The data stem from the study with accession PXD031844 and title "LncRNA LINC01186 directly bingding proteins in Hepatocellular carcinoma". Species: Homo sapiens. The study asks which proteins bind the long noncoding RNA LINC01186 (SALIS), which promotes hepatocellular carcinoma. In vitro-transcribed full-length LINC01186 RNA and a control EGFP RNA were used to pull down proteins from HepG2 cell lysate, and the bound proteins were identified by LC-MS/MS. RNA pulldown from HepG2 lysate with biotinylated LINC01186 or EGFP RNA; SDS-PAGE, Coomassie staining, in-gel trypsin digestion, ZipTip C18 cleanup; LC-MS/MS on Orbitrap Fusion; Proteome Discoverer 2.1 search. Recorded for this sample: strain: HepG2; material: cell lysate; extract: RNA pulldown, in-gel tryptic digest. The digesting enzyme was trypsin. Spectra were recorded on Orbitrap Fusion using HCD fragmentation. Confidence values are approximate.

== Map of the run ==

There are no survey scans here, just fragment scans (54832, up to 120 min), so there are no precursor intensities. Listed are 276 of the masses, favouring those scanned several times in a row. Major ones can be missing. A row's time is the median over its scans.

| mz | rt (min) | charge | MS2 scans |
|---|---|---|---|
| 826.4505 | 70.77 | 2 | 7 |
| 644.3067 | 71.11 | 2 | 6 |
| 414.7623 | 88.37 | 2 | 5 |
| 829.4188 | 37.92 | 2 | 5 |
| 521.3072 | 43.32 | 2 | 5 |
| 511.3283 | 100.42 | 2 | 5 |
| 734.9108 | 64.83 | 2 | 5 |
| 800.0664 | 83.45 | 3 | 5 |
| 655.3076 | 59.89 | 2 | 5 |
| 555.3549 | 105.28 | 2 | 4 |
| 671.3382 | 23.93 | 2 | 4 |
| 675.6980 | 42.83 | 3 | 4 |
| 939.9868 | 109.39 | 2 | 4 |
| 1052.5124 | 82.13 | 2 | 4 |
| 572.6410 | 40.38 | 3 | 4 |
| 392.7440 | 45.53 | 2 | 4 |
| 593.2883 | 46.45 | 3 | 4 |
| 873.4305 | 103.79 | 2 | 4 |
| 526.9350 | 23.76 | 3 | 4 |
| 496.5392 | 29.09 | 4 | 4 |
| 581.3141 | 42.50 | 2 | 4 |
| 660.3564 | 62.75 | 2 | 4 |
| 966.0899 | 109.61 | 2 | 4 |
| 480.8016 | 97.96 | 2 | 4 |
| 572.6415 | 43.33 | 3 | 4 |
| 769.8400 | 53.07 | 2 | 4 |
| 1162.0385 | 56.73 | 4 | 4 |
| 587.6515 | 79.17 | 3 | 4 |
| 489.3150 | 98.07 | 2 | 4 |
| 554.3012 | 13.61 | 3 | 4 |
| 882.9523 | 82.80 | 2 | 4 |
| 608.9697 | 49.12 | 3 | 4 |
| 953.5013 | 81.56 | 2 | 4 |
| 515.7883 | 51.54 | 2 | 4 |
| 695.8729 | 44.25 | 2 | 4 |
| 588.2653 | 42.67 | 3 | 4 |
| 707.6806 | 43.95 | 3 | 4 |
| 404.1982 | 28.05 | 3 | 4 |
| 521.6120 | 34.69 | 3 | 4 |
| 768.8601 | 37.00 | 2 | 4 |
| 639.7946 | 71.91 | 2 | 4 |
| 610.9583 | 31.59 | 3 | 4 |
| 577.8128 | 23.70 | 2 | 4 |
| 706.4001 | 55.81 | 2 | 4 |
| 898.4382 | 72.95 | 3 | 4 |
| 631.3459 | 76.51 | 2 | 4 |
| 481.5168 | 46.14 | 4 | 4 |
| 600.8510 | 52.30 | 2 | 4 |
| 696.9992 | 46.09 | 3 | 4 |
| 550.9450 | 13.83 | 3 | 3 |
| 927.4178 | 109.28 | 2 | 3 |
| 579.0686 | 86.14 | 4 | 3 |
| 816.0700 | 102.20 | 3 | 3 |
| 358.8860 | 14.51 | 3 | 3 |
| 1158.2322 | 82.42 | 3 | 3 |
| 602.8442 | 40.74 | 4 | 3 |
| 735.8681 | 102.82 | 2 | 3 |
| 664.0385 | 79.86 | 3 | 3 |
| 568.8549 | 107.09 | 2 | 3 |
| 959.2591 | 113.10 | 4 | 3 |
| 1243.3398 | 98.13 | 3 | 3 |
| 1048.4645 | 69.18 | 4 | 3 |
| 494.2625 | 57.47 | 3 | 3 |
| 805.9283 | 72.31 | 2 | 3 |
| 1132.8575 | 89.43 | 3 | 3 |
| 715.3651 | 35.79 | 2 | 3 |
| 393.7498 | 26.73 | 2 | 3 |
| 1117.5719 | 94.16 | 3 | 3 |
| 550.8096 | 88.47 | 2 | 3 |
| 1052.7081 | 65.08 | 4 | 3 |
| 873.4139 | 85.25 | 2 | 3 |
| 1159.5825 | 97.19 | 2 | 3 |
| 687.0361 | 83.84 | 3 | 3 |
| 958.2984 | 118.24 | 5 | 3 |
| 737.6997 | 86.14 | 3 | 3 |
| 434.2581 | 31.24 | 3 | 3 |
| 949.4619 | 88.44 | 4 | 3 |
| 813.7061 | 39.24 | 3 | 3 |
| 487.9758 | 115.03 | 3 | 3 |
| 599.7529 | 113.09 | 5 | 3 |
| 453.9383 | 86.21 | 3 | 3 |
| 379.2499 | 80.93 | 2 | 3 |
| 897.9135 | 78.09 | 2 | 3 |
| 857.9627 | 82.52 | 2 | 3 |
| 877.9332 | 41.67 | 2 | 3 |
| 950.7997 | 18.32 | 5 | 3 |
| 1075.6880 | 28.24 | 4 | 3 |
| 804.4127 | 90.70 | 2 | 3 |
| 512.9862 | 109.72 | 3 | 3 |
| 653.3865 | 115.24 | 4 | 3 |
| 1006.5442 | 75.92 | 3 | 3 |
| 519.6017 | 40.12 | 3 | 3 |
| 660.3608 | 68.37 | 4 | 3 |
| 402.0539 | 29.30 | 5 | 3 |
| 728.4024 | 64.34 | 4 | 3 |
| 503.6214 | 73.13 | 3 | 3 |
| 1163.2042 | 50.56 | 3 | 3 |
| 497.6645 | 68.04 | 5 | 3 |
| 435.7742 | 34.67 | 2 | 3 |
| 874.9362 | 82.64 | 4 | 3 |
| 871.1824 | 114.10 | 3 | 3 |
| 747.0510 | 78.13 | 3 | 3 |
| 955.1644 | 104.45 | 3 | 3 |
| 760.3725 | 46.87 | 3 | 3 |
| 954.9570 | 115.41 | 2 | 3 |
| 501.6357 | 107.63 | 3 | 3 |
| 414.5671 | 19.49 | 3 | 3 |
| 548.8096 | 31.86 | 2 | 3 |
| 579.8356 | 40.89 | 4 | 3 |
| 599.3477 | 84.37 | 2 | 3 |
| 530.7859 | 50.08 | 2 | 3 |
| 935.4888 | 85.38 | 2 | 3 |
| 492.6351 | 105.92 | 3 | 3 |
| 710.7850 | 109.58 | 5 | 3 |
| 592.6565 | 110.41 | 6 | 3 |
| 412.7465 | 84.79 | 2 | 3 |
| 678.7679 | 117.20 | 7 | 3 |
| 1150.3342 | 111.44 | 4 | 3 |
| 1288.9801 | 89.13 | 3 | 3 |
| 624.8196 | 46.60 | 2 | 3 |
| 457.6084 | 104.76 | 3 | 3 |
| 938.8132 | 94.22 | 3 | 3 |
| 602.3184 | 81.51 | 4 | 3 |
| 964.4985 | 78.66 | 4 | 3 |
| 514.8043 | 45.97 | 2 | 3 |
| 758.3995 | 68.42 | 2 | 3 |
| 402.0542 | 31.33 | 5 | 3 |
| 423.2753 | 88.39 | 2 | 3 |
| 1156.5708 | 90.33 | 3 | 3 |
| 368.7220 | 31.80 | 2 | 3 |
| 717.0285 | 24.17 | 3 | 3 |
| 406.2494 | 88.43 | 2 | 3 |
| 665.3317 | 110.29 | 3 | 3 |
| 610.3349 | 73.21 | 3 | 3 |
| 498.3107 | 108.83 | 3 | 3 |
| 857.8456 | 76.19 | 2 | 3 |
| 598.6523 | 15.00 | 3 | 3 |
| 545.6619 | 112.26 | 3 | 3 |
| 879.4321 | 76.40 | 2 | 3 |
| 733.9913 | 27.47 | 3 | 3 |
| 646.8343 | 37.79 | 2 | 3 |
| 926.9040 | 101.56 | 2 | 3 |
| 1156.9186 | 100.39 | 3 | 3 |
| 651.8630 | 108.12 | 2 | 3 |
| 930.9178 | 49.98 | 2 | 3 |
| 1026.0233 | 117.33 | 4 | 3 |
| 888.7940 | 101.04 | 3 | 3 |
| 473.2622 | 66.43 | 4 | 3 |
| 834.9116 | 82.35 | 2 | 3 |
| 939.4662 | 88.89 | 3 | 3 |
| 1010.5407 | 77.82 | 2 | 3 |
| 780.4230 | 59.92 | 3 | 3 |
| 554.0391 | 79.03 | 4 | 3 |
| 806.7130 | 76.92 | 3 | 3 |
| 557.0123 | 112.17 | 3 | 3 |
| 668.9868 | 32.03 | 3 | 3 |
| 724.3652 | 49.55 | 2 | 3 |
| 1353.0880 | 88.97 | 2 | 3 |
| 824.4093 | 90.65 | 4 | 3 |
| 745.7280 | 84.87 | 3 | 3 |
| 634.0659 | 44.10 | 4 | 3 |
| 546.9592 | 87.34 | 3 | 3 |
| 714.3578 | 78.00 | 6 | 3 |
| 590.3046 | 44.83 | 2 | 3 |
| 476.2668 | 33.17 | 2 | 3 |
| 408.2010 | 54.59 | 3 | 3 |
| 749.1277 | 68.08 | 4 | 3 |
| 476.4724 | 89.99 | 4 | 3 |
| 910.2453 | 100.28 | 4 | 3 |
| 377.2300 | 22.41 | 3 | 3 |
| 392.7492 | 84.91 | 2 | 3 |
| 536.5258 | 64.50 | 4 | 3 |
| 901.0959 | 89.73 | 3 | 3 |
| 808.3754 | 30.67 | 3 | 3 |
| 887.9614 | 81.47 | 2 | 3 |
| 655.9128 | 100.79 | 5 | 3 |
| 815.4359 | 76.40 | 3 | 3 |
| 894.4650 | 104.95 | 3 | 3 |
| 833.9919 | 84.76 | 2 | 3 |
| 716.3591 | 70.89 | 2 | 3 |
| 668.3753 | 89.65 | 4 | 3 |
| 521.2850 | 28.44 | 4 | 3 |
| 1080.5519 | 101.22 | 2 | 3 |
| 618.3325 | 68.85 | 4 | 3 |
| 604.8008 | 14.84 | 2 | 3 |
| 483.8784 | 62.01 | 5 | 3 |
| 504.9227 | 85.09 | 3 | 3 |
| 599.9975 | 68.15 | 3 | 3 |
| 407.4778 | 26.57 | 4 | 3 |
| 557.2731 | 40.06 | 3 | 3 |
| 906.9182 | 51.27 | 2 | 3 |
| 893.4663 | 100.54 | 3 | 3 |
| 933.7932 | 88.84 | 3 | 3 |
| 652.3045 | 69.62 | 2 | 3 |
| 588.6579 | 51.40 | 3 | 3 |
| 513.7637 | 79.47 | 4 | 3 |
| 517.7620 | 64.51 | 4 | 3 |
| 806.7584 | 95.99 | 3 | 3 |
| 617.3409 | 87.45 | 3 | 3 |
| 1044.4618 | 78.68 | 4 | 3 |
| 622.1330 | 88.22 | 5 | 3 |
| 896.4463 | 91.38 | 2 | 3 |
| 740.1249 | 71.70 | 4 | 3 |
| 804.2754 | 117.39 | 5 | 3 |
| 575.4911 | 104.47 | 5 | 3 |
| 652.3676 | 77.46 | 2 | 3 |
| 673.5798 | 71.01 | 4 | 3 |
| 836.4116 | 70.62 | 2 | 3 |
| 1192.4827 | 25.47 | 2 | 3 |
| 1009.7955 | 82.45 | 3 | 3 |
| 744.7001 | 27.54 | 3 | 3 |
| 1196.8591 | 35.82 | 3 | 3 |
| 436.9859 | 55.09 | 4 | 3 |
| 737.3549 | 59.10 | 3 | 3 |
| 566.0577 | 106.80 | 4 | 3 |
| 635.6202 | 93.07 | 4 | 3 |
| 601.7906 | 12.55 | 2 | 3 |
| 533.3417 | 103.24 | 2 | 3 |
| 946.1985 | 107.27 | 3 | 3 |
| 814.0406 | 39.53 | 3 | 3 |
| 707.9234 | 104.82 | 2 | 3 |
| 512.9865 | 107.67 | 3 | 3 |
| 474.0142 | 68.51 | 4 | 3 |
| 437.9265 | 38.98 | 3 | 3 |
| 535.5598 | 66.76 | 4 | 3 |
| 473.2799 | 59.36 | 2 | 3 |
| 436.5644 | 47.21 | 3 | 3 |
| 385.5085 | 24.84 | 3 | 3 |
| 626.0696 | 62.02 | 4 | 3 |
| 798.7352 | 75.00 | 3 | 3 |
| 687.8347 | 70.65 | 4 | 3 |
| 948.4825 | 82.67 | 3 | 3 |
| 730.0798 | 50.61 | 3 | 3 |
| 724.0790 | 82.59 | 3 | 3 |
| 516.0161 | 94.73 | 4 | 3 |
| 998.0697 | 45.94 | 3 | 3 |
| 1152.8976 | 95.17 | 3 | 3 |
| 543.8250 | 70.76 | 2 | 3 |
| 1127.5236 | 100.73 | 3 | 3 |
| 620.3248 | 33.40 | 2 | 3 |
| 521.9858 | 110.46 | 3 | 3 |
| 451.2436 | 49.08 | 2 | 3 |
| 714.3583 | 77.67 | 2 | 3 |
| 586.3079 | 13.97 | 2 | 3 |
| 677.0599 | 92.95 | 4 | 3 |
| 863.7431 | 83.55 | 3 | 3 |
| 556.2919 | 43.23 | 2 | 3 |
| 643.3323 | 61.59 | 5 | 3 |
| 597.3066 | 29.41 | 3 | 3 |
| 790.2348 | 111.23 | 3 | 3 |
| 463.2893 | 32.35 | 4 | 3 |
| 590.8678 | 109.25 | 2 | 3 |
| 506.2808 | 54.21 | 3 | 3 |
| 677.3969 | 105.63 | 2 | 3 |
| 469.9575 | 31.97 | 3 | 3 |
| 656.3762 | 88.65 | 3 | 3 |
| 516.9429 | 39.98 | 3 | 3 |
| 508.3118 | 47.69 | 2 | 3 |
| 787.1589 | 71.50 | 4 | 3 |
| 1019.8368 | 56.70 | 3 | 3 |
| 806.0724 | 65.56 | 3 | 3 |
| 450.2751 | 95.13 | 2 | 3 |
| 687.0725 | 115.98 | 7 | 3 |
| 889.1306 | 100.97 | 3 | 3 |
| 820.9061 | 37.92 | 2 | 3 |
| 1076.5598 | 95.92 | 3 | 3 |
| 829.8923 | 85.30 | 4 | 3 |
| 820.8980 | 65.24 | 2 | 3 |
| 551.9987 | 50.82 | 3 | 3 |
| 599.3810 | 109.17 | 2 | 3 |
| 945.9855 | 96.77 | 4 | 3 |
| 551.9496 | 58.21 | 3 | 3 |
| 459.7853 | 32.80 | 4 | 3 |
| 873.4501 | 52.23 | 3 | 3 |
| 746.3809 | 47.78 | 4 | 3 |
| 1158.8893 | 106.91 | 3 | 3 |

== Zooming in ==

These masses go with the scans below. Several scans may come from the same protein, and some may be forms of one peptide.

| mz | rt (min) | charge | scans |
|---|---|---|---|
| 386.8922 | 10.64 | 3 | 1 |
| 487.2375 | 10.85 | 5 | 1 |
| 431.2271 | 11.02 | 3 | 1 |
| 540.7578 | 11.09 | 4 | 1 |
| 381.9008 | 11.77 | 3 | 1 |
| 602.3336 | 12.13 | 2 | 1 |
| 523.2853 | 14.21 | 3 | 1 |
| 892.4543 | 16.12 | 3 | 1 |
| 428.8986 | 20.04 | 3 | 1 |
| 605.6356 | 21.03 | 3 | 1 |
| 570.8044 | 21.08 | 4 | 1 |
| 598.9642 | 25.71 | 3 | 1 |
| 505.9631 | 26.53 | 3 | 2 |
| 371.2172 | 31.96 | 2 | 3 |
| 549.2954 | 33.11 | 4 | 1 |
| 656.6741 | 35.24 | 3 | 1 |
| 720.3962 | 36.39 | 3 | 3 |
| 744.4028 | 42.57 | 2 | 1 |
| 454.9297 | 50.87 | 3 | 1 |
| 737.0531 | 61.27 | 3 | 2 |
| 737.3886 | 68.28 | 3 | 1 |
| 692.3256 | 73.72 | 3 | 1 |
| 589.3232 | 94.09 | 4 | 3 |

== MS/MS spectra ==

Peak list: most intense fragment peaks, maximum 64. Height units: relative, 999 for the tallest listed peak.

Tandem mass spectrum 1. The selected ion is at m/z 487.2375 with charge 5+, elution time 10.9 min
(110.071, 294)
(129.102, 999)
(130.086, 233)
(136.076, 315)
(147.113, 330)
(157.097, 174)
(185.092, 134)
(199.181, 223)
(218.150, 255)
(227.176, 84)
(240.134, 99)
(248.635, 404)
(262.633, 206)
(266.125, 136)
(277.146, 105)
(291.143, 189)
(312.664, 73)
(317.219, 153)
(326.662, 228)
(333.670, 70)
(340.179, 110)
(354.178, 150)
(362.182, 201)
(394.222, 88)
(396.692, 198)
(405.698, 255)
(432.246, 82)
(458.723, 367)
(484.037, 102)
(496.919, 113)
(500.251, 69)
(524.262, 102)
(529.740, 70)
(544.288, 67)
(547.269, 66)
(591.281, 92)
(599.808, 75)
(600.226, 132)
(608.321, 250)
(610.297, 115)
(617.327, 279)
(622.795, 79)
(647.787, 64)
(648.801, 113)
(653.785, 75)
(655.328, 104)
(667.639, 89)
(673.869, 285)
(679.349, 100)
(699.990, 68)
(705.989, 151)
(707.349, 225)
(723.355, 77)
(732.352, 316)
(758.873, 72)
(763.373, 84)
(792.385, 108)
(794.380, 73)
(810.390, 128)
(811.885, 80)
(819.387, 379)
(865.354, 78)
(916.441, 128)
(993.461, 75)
What it could be:
1) GSKGGHGAASPSEKGAHPSGGADDVAK - 99%
Fragment annotation:
* 110.071 = Imm-H
* 129.102 = y1-H2O
* 130.086 = y1-NH3
* 147.113 = y1
* 157.097 = internal-SP-CO
* 185.092 = internal-SP
* 218.150 = y2
* 262.633 = b6²⁺
* 266.125 = internal-HGA
* 291.143 = b7²⁺
* 317.219 = y3
* 326.662 = b8²⁺
* 362.182 = b9²⁺
* 394.222 = internal-KGAH
* 396.692 = b10-H2O²⁺
* 405.698 = b10²⁺
* 432.246 = y4
* 458.723 = y10²⁺
* 524.262 = b6
* 547.269 = y5
* 591.281 = y13²⁺
* 655.328 = y14²⁺
* 667.639 = b23³⁺
* 705.989 = b24³⁺
* 723.355 = b9
* 732.352 = y8
* 758.873 = b17²⁺
* 763.373 = y16²⁺
* 792.385 = y26³⁺
* 810.390 = b10
* 811.885 = y17²⁺
* 819.387 = y9
* 916.441 = y10

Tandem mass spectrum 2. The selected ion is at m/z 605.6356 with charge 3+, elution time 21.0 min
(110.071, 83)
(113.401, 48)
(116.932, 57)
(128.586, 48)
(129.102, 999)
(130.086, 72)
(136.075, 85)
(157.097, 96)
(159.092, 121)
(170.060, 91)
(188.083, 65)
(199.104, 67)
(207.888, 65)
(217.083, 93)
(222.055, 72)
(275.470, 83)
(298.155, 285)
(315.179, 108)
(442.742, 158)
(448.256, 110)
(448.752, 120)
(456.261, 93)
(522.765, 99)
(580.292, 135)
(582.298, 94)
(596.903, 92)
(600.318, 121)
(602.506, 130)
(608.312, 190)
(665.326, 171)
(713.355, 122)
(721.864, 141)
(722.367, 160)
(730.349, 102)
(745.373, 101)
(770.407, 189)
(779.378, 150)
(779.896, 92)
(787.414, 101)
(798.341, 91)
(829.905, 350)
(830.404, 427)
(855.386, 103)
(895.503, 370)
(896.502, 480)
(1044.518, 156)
What it could be:
1) GVTDLDAVGKEGGSHTGSK - 90%
Fragment annotation:
* 110.071 = Imm-H
* 129.102 = a2
* 130.086 = y1-NH3
* 157.097 = b2
* 522.765 = y11²⁺
* 665.326 = y14²⁺
* 713.355 = y15-NH3²⁺
* 721.864 = y15²⁺
* 722.367 = y15²⁺ 13C
* 730.349 = y8
* 779.378 = y16²⁺
* 829.905 = y17²⁺
* 830.404 = y17²⁺ 13C
* 1044.518 = y11

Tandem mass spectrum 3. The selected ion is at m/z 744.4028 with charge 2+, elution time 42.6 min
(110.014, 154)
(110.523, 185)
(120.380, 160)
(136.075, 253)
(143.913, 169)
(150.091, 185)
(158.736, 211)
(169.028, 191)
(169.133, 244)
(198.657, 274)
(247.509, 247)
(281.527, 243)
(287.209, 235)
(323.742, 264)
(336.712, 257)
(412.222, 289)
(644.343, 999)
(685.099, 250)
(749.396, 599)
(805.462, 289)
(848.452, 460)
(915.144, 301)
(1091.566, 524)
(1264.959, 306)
What it could be:
1) LSPVGWVSSSQGKR - 90%
Fragment annotation:
* 644.343 = y12²⁺
* 749.396 = y7
* 848.452 = y8
* 1091.566 = y10

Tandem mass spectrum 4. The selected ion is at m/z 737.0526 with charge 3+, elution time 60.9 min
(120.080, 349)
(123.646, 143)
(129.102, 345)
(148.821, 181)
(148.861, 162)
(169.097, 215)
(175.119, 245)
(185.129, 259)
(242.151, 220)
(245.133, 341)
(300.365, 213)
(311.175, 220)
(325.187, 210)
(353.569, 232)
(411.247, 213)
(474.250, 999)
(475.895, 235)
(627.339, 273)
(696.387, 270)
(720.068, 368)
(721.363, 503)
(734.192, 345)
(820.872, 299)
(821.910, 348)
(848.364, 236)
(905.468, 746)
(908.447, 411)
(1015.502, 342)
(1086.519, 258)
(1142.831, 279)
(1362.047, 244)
What it could be:
1) LAGASPATVAAAAAAGSGPKDPMAR - 90%
Fragment annotation:
* 175.119 = y1
* 185.129 = b2
* 242.151 = b3
* 474.250 = y4
* 721.363 = y16²⁺
* 905.468 = y20²⁺
* 1015.502 = y10

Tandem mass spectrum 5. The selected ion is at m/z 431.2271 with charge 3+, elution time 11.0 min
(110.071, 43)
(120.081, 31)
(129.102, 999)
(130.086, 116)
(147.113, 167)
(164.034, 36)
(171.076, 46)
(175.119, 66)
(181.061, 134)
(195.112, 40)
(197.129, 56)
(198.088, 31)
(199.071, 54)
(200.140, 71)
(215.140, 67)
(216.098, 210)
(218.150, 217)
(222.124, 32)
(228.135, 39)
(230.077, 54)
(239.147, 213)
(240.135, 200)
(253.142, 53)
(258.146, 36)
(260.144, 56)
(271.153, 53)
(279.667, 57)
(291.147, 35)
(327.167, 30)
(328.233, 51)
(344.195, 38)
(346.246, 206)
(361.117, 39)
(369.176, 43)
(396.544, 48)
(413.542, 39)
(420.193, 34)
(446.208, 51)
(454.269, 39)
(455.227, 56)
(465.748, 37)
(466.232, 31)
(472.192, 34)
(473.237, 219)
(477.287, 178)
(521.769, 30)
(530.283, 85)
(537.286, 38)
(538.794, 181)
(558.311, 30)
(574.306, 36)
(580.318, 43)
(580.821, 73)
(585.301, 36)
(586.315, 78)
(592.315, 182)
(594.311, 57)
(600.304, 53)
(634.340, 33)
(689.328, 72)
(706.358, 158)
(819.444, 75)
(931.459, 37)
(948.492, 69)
What it could be:
1) SQKEINDMKAK - 99%
Fragment annotation:
* 129.102 = y1-H2O
* 130.086 = y1-NH3
* 147.113 = y1
* 198.088 = b2-H2O
* 199.071 = b2-NH3
* 200.140 = y2-H2O
* 216.098 = b2
* 218.150 = y2
* 228.135 = internal-IN
* 230.077 = internal-ND
* 239.147 = y4²⁺
* 240.135 = internal-KE-H2O
* 258.146 = internal-KE
* 260.144 = internal-MK
* 327.167 = b3-NH3
* 328.233 = y3-H2O
* 344.195 = b3
* 346.246 = y3
* 361.117 = internal-NDM
* 446.208 = internal-DMKA
* 455.227 = b4-H2O
* 466.232 = y8-NH3²⁺
* 473.237 = b4
* 477.287 = y4
* 530.283 = y9-NH3²⁺
* 538.794 = y9²⁺
* 574.306 = y5-H2O
* 586.315 = b5
* 592.315 = y5
* 594.311 = y10-NH3²⁺
* 689.328 = y6-NH3
* 706.358 = y6
* 819.444 = y7
* 931.459 = y8-NH3
* 948.492 = y8

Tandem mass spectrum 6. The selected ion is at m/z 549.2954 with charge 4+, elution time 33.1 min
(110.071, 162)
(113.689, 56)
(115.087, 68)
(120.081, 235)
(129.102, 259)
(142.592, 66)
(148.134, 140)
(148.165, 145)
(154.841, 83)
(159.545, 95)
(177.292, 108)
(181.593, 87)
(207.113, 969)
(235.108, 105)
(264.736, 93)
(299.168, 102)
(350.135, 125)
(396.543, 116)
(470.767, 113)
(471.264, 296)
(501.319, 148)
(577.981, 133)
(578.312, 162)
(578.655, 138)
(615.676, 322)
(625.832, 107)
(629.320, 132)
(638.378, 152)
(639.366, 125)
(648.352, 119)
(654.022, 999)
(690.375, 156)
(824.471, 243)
What it could be:
1) SFDLGRPGGAGQNISVHKTPR - 90%
Fragment annotation:
* 110.071 = Imm-H
* 120.081 = Imm-F
* 207.113 = a2
* 235.108 = b2
* 350.135 = b3
* 501.319 = y4
* 577.981 = y17³⁺
* 578.312 = y17³⁺ 13C
* 615.676 = y18³⁺
* 638.378 = y5
* 654.022 = y19³⁺
* 824.471 = y7

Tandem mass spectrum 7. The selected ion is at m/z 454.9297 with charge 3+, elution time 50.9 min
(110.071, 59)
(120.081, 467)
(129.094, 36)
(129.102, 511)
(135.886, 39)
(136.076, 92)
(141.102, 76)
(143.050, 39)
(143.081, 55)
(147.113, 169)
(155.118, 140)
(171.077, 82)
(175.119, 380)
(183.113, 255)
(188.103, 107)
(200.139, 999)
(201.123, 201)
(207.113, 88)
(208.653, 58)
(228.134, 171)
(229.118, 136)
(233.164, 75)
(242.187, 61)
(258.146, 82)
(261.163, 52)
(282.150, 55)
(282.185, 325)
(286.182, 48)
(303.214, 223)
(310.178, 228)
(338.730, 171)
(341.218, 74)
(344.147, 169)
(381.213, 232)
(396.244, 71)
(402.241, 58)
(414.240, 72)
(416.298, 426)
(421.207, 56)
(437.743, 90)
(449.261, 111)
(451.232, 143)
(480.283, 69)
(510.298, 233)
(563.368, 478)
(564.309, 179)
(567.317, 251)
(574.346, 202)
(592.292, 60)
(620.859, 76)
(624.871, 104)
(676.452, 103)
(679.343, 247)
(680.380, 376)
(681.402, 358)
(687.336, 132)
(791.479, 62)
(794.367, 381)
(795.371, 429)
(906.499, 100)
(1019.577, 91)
What it could be:
1) NTKLDDLFLKR - 99%
Fragment annotation:
* 120.081 = Imm-F
* 175.119 = y1
* 188.103 = a2
* 200.139 = y3-NH3²⁺
* 201.123 = internal-LD-CO
* 208.653 = y3²⁺
* 229.118 = internal-LD
* 242.187 = internal-KL
* 282.185 = y4²⁺
* 303.214 = y2
* 338.730 = y5²⁺
* 344.147 = internal-LDD
* 396.244 = y6²⁺
* 416.298 = y3
* 510.298 = y8²⁺
* 563.368 = y4
* 574.346 = y9²⁺
* 624.871 = y10²⁺
* 676.452 = y5
* 687.336 = b6
* 791.479 = y6
* 906.499 = y7

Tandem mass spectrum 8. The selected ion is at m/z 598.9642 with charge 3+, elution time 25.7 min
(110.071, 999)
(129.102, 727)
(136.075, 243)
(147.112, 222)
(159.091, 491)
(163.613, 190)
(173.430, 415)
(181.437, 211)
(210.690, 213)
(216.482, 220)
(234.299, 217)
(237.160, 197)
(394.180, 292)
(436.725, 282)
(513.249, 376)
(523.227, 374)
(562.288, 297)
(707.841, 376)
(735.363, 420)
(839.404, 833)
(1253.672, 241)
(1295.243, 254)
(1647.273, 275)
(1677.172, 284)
What it could be:
1) HGAGAEISTVHPEQYAK - 90%
Fragment annotation:
* 110.071 = Imm-H
* 129.102 = y1-H2O
* 136.075 = Imm-Y
* 147.112 = y1
* 394.180 = b5
* 436.725 = y7²⁺
* 523.227 = b6
* 707.841 = b14²⁺
* 735.363 = y6

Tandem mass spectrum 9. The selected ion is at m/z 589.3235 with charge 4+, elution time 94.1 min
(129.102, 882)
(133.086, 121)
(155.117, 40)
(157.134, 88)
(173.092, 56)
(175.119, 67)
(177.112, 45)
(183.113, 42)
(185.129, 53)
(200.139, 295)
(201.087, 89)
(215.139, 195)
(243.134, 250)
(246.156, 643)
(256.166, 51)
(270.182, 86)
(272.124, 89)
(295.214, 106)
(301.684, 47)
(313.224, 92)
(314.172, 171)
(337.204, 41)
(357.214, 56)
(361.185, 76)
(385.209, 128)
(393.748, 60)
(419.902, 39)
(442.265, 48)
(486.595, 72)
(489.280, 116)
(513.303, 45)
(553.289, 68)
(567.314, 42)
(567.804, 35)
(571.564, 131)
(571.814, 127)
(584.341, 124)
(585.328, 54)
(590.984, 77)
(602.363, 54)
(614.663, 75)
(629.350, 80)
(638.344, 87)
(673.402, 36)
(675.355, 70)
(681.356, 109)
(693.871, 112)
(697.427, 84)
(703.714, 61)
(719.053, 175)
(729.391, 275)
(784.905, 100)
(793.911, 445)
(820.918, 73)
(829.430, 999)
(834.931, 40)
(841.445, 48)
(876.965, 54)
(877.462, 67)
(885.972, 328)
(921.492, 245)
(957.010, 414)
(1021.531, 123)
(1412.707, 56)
What it could be:
1) ALKEANGYVLFGKPM(ox)VVQFAR - 90%
Fragment annotation:
* 157.134 = a2
* 175.119 = y1
* 185.129 = b2
* 246.156 = y2
* 295.214 = b3-H2O
* 313.224 = b3
* 442.265 = b4
* 513.303 = b5
* 571.564 = y20⁴⁺
* 571.814 = y20⁴⁺ 13C
* 614.663 = y16³⁺
* 638.344 = y17³⁺
* 681.356 = y18³⁺
* 703.714 = b19³⁺
* 921.492 = y16²⁺
* 957.010 = y17²⁺
* 1021.531 = y18²⁺

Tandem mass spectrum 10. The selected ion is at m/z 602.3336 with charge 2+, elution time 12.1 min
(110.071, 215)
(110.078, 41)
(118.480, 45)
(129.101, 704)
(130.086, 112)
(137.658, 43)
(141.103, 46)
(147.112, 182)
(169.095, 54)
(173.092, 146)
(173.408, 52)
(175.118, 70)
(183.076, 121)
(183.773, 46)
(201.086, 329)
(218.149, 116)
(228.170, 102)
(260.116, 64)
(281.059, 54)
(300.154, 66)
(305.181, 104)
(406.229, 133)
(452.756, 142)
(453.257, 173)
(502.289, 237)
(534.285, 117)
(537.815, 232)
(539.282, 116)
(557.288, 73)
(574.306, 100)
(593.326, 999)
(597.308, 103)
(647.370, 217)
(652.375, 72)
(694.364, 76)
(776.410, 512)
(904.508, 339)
What it could be:
1) EAVKEIQTSAK - 99%
Fragment annotation:
* 129.101 = y1-H2O
* 130.086 = y1-NH3
* 147.112 = y1
* 173.092 = a2
* 183.076 = b2-H2O
* 201.086 = b2
* 218.149 = y2
* 228.170 = internal-VK
* 300.154 = b3
* 305.181 = y3
* 406.229 = y4
* 452.756 = y8²⁺
* 502.289 = y9²⁺
* 534.285 = y5
* 539.282 = b5-H2O
* 557.288 = b5
* 593.326 = precursor-H2O²⁺
* 647.370 = y6
* 776.410 = y7
* 904.508 = y8

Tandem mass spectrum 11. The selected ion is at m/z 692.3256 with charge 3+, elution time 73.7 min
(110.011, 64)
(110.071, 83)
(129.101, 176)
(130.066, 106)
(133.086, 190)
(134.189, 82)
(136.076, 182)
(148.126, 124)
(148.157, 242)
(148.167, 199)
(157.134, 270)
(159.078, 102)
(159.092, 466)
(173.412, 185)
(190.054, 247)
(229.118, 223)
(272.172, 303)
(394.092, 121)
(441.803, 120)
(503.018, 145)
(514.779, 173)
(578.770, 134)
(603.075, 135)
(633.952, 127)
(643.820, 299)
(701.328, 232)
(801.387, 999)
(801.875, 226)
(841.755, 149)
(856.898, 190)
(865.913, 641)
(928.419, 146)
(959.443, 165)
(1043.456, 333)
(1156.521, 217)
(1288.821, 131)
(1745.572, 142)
What it could be:
1) ASWESLDEEWRAPQAGSR - 90%
Fragment annotation:
* 159.078 = b2
* 159.092 = Imm-W
* 514.779 = y9²⁺
* 643.820 = y11²⁺
* 701.328 = y12²⁺
* 801.387 = y14²⁺
* 856.898 = y15-H2O²⁺
* 865.913 = y15²⁺

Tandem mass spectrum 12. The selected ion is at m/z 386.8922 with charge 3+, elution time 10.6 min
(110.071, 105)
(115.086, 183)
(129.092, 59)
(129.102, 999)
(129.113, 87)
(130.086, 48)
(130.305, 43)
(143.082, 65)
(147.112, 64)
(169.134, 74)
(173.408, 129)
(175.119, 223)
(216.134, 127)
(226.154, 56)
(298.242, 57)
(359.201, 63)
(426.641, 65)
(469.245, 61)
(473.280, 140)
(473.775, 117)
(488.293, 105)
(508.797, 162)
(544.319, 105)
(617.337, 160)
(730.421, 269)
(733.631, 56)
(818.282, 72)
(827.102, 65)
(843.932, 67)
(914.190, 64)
What it could be:
1) AAASKLEQGKR - 99%
Fragment annotation:
* 115.086 = a2
* 129.113 = Imm-R
* 143.082 = b2
* 175.119 = y1
* 473.280 = y8²⁺
* 488.293 = y4
* 508.797 = y9²⁺
* 544.319 = y10²⁺
* 617.337 = y5
* 730.421 = y6

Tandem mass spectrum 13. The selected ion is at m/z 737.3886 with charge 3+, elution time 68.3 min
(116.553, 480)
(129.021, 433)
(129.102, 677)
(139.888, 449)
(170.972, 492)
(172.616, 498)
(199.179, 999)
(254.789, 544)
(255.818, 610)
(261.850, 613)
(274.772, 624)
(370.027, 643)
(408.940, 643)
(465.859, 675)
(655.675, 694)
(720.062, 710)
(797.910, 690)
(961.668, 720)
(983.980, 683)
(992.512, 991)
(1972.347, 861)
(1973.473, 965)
What it could be: no reliable match

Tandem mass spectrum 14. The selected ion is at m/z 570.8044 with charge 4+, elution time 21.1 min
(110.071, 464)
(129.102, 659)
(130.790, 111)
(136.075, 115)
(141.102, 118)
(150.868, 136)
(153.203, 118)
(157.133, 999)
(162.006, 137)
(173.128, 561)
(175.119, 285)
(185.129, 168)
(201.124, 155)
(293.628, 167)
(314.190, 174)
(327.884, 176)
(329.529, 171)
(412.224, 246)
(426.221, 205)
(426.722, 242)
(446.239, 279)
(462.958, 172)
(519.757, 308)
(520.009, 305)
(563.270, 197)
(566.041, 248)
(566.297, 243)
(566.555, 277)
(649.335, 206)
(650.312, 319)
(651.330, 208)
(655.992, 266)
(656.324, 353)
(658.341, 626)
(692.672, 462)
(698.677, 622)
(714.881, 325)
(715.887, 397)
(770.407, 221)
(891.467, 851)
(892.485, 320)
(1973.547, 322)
What it could be:
1) TVKHGAGAEISTVHPEQYAKR selected as M+1 - 90%
Fragment annotation:
* 110.071 = Imm-H
* 136.075 = Imm-Y
* 173.128 = a2
* 175.119 = y1
* 201.124 = b2
* 426.221 = b9²⁺
* 426.722 = b9²⁺ 13C
* 446.239 = y7²⁺
* 566.297 = precursor-NH3⁴⁺
* 649.335 = y11-H2O²⁺
* 658.341 = y11²⁺
* 714.881 = y12²⁺
* 770.407 = y13-H2O²⁺
* 891.467 = y7

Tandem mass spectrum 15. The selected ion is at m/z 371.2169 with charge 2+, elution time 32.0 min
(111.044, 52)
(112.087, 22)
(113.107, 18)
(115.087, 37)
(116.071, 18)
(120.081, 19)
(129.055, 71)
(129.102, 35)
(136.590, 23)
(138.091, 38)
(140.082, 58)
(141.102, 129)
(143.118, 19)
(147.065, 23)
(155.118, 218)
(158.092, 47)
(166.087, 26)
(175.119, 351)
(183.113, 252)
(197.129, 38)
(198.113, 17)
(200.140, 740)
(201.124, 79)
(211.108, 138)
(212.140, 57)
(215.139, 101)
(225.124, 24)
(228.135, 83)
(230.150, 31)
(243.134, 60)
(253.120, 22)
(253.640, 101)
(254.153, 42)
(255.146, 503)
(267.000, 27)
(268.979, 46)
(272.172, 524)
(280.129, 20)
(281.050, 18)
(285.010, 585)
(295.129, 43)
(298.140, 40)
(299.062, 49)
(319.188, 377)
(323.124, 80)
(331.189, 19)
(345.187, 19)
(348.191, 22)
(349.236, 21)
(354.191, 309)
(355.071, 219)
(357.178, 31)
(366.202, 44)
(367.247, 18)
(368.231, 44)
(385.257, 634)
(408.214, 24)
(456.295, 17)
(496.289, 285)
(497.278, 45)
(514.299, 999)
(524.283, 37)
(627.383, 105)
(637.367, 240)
What it could be:
1) ELGGIPR - 35%
2) ELGGLPR - 35%
3) another sequence or form - 30%
Mass alone cannot separate the I and L versions.
Fragment annotation under the best match:
* 112.087 = Imm-R-NH3
* 158.092 = y1-NH3
* 175.119 = y1
* 215.139 = a2
* 225.124 = b2-H2O
* 228.135 = internal-LGG
* 243.134 = b2
* 255.146 = y2-NH3
* 272.172 = y2
* 357.178 = b4
* 367.247 = y3-H2O
* 368.231 = y3-NH3
* 385.257 = y3

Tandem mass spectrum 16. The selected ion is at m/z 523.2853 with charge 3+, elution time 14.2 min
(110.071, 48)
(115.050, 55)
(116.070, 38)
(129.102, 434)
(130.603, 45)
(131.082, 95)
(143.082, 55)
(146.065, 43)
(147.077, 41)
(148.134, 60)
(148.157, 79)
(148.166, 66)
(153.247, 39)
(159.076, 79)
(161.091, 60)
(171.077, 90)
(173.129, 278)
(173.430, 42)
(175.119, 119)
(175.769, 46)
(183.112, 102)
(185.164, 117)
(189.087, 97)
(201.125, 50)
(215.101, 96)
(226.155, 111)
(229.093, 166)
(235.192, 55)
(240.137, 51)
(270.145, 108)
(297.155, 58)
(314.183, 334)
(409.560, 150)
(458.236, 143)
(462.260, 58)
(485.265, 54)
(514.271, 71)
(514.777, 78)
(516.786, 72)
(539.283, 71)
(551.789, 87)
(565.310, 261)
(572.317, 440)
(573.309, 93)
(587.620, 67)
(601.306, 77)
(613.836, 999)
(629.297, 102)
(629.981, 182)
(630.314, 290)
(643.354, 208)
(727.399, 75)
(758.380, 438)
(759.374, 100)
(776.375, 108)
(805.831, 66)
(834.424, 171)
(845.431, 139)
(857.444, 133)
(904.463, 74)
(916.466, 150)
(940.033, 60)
What it could be:
1) GGGGLPPKKFGNPGER - 99%
Fragment annotation:
* 115.050 = b2
* 175.119 = y1
* 229.093 = b4
* 458.236 = y4
* 485.265 = y14³⁺
* 516.786 = y9²⁺
* 565.310 = y10²⁺
* 613.836 = y11²⁺
* 629.297 = y6
* 727.399 = y14²⁺
* 776.375 = y7
* 904.463 = y8

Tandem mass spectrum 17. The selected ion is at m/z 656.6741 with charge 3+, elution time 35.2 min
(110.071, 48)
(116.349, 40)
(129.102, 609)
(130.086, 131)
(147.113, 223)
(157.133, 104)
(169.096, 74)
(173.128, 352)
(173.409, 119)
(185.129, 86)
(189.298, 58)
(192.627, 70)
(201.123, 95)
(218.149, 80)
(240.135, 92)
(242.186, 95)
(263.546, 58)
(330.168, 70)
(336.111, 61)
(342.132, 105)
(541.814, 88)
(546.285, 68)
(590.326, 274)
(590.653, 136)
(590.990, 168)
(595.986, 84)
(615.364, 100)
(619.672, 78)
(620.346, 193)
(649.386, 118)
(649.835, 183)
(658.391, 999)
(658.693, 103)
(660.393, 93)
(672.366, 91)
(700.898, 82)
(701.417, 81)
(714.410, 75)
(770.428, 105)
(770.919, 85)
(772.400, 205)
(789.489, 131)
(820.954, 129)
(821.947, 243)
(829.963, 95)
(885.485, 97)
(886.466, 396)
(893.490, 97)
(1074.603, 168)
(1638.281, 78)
What it could be: no reliable match

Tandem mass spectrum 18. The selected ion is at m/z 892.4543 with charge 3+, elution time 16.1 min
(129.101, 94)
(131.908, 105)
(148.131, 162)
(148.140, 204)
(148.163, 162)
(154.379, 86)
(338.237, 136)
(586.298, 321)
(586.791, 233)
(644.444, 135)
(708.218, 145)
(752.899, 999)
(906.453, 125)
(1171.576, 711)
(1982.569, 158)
What it could be: not identified

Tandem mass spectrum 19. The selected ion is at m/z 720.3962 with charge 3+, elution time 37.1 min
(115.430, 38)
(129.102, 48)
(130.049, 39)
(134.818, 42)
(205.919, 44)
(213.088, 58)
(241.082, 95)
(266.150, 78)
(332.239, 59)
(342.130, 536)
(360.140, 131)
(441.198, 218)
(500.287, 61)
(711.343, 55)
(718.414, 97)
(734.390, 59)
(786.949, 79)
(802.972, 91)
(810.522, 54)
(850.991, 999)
What it could be:
1) (ac)-SETVPPAPAASAAPEKPLAGKK - 60%
2) another sequence or form - 40%
Fragment annotation:
* 129.102 = y1-H2O
* 130.049 = b1
* 241.082 = b2-H2O
* 266.150 = internal-PPA
* 342.130 = b3-H2O
* 360.140 = b3
* 441.198 = b4-H2O
* 718.414 = y15²⁺
* 850.991 = y18²⁺

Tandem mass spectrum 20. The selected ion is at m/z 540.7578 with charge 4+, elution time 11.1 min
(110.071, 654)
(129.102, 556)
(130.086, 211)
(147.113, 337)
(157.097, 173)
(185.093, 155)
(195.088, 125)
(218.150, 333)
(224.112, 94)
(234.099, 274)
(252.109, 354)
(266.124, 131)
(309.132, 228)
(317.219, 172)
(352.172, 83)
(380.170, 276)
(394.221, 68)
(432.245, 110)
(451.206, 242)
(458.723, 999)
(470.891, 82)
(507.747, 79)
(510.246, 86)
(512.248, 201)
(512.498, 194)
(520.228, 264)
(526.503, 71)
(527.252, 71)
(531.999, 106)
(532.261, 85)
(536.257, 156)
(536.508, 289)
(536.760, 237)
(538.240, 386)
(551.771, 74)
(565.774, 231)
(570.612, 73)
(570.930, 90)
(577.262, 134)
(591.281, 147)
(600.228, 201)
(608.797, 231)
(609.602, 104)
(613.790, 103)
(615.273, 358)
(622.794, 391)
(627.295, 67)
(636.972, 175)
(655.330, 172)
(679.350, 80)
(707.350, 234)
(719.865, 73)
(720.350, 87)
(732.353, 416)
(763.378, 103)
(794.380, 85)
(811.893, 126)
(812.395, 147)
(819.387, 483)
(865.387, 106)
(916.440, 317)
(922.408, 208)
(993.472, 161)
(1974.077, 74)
Relative to scan 1, this peptide measures about 272.15 Da lighter. Shared peaks include that scan's y8, y9, y10, y10²⁺, y13²⁺, y14²⁺, y16²⁺ and y17²⁺. Moved by the same mass, divided by the ion's charge: that scan's b6 to 252.109 (b3 here), b9 to 451.206 (b6 here), b10 to 538.240 (b7 here), b17²⁺ to 622.794 (b14²⁺ here), b24³⁺ to 615.273 (b21³⁺ here).
What it could be:
1) GGHGAASPSEKGAHPSGGADDVAK - 99%
Fragment annotation:
* 110.071 = Imm-H
* 129.102 = y1-H2O
* 130.086 = y1-NH3
* 147.113 = y1
* 157.097 = internal-SP-CO
* 185.093 = internal-SP
* 195.088 = internal-GH
* 218.150 = y2
* 224.112 = a3
* 234.099 = b3-H2O
* 252.109 = b3
* 266.124 = internal-HGA
* 309.132 = b4
* 317.219 = y3
* 352.172 = a5
* 380.170 = b5
* 394.221 = internal-KGAH
* 432.245 = y4
* 451.206 = b6
* 458.723 = y10²⁺
* 510.246 = a7
* 512.248 = y22⁴⁺
* 512.498 = y22⁴⁺ 13C
* 520.228 = b7-H2O
* 526.503 = y23⁴⁺
* 527.252 = y11²⁺
* 536.257 = precursor-H2O⁴⁺
* 536.508 = precursor-NH3⁴⁺
* 536.760 = precursor-NH3⁴⁺ 13C
* 538.240 = b7
* 570.612 = y18³⁺
* 591.281 = y13²⁺
* 613.790 = b14-H2O²⁺
* 615.273 = b21³⁺
* 622.794 = b14²⁺
* 636.972 = y21³⁺
* 655.330 = y14²⁺
* 732.353 = y8
* 763.378 = y16²⁺
* 811.893 = y17²⁺
* 812.395 = y17²⁺ 13C
* 819.387 = y9
* 916.440 = y10
* 922.408 = b21²⁺

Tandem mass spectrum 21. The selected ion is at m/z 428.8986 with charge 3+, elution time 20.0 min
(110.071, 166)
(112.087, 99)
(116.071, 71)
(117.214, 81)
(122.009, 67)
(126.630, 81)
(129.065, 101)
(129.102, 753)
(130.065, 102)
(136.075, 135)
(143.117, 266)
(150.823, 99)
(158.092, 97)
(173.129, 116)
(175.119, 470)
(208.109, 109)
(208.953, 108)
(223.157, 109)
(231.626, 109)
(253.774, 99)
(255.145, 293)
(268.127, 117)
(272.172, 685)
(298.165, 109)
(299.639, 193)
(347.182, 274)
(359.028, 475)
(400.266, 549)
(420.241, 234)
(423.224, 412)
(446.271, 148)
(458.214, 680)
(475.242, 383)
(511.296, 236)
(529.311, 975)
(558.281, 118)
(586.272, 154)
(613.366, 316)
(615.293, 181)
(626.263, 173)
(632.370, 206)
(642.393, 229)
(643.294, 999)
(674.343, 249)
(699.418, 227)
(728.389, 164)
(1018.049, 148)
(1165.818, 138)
What it could be:
1) RWDQGLEKPR - 99%
Fragment annotation:
* 112.087 = Imm-R-NH3
* 158.092 = y1-NH3
* 175.119 = y1
* 255.145 = y2-NH3
* 272.172 = y2
* 400.266 = y3
* 423.224 = precursor-NH3³⁺
* 458.214 = b3
* 511.296 = y4-H2O
* 529.311 = y4
* 558.281 = a4
* 586.272 = b4
* 626.263 = b5-NH3
* 642.393 = y5
* 643.294 = b5
* 699.418 = y6

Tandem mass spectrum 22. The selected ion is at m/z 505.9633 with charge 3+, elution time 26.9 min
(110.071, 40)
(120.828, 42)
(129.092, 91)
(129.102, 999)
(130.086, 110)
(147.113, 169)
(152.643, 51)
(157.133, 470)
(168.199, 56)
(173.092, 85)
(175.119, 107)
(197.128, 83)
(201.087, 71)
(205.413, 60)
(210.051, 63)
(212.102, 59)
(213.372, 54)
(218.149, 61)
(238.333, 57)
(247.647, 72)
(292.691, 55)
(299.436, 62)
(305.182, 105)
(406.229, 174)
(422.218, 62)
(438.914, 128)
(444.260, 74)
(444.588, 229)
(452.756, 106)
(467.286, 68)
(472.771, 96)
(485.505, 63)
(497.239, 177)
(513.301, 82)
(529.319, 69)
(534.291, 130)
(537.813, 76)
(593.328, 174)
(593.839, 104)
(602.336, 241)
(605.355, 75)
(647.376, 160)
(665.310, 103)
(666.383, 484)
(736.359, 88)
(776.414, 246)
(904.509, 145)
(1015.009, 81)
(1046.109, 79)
Compared with scan 10, this peptide measures about 312.22 Da heavier. Shared peaks include that scan's y2, y3, y4, y5, y6, y7, y8 and y8²⁺. Moved by the same mass: that scan's b2 to 513.301 (b5 here).
What it could be:
1) ALKEAVKEIQTSAK - 99%
Fragment annotation:
* 129.102 = y1-H2O
* 130.086 = y1-NH3
* 147.113 = y1
* 157.133 = a2
* 173.092 = internal-EA-CO
* 201.087 = internal-EA
* 218.149 = y2
* 305.182 = y3
* 406.229 = y4
* 444.588 = y12³⁺
* 452.756 = y8²⁺
* 513.301 = b5
* 534.291 = y5
* 537.813 = y10²⁺
* 593.328 = y11-H2O²⁺
* 602.336 = y11²⁺
* 647.376 = y6
* 666.383 = y12²⁺
* 776.414 = y7
* 904.509 = y8

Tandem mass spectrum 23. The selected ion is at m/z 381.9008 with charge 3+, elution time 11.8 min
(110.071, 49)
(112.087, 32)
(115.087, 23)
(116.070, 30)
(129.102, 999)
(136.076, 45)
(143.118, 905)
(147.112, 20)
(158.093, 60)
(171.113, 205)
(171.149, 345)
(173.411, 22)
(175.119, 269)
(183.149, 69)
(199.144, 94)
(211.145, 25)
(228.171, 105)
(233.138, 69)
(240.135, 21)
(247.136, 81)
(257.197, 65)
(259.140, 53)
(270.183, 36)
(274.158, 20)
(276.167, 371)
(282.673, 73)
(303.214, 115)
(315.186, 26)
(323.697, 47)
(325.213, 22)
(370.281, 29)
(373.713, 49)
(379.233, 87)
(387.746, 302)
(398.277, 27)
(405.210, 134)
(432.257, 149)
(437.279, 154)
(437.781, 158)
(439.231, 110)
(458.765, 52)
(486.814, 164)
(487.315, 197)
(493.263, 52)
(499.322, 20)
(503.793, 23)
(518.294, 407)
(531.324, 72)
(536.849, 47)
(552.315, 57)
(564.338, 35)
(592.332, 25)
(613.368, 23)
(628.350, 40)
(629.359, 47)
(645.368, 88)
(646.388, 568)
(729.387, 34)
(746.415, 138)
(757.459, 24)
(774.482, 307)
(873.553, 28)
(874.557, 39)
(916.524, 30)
What it could be:
1) KQIQKLETR - 95%
Fragment annotation:
* 112.087 = Imm-R-NH3
* 158.093 = y1-NH3
* 175.119 = y1
* 240.135 = b2-NH3
* 259.140 = y2-NH3
* 276.167 = y2
* 315.186 = y5-NH3²⁺
* 323.697 = y5²⁺
* 405.210 = y3
* 518.294 = y4
* 629.359 = y5-NH3
* 646.388 = y5
Likely interfering peptide: HRAQVIYTR, charge 3, m/z 381.89; its peaks: y3 439.231, b4 493.263, y4 552.315, b5 592.332

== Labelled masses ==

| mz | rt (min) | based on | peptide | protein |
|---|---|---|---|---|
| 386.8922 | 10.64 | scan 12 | AAASKLEQGKR | GTF2F1 |
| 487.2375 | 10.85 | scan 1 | GSKGGHGAASPSEKGAHPSGGADDVAK | CKAP4 |
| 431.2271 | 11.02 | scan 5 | SQKEINDMKAK | CKAP4 |
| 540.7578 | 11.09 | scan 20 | GGHGAASPSEKGAHPSGGADDVAK | CKAP4 |
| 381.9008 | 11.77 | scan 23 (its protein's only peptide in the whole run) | KQIQKLETR | MYH3 (rests on one peptide) |
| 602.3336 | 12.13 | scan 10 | EAVKEIQTSAK | CKAP4 |
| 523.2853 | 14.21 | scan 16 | GGGGLPPKKFGNPGER | DDX17 |
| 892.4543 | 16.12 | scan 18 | unknown | - |
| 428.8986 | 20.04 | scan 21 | RWDQGLEKPR | FLII |
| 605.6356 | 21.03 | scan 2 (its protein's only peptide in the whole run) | GVTDLDAVGKEGGSHTGSK | NOS1AP (rests on one peptide) |
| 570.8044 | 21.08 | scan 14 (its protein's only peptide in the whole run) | TVKHGAGAEISTVHPEQYAKR selected as M+1 | PIP4K2C (rests on one peptide) |
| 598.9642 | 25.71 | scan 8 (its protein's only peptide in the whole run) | HGAGAEISTVHPEQYAK | PIP4K2C (rests on one peptide) |
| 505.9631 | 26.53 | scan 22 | ALKEAVKEIQTSAK | CKAP4 |
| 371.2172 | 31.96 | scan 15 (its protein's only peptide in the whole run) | ELGGIPR (only a guess) | TACC2 (or a close relative), if the peptide is right (rests on one peptide) |
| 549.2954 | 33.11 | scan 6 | SFDLGRPGGAGQNISVHKTPR | SPECC1 |
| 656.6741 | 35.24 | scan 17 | unknown | - |
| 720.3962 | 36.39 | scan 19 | (ac)-SETVPPAPAASAAPEKPLAGKK (uncertain) | H1-1, if the peptide is right |
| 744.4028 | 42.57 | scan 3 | LSPVGWVSSSQGKR | CDC42EP1 |
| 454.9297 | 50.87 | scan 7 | NTKLDDLFLKR | LRPPRC |
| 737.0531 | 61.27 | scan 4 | LAGASPATVAAAAAAGSGPKDPMAR | FLII |
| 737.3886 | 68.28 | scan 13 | unknown | - |
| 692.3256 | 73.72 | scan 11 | ASWESLDEEWRAPQAGSR | CDC42EP1 |
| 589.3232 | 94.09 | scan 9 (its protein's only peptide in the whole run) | ALKEANGYVLFGKPM(ox)VVQFAR | RNPC3 (rests on one peptide) |

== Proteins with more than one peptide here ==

- Scans 1, 5, 10, 20 and 22: 5 peptides of Cytoskeleton-associated protein 4 (CKAP4, Q07065). These scans cover residues 8-34, 262-272 and 288-301 of its 602 residues.
- Scans 3 and 11: 2 peptides of Cdc42 effector protein 1 (CDC42EP1, Q00587). These scans cover residues 18-31 and 349-366 of its 391 residues.
- Scans 4 and 21: 2 peptides of Protein flightless-1 homolog (FLII, Q13045). These scans cover residues 402-426 and 475-484 of its 1269 residues.
- Scans 8 and 14: 2 peptides of Phosphatidylinositol 5-phosphate 4-kinase type-2 gamma (PIP4K2C, Q8TBX8). These scans cover residues 391-411 of its 421 residues.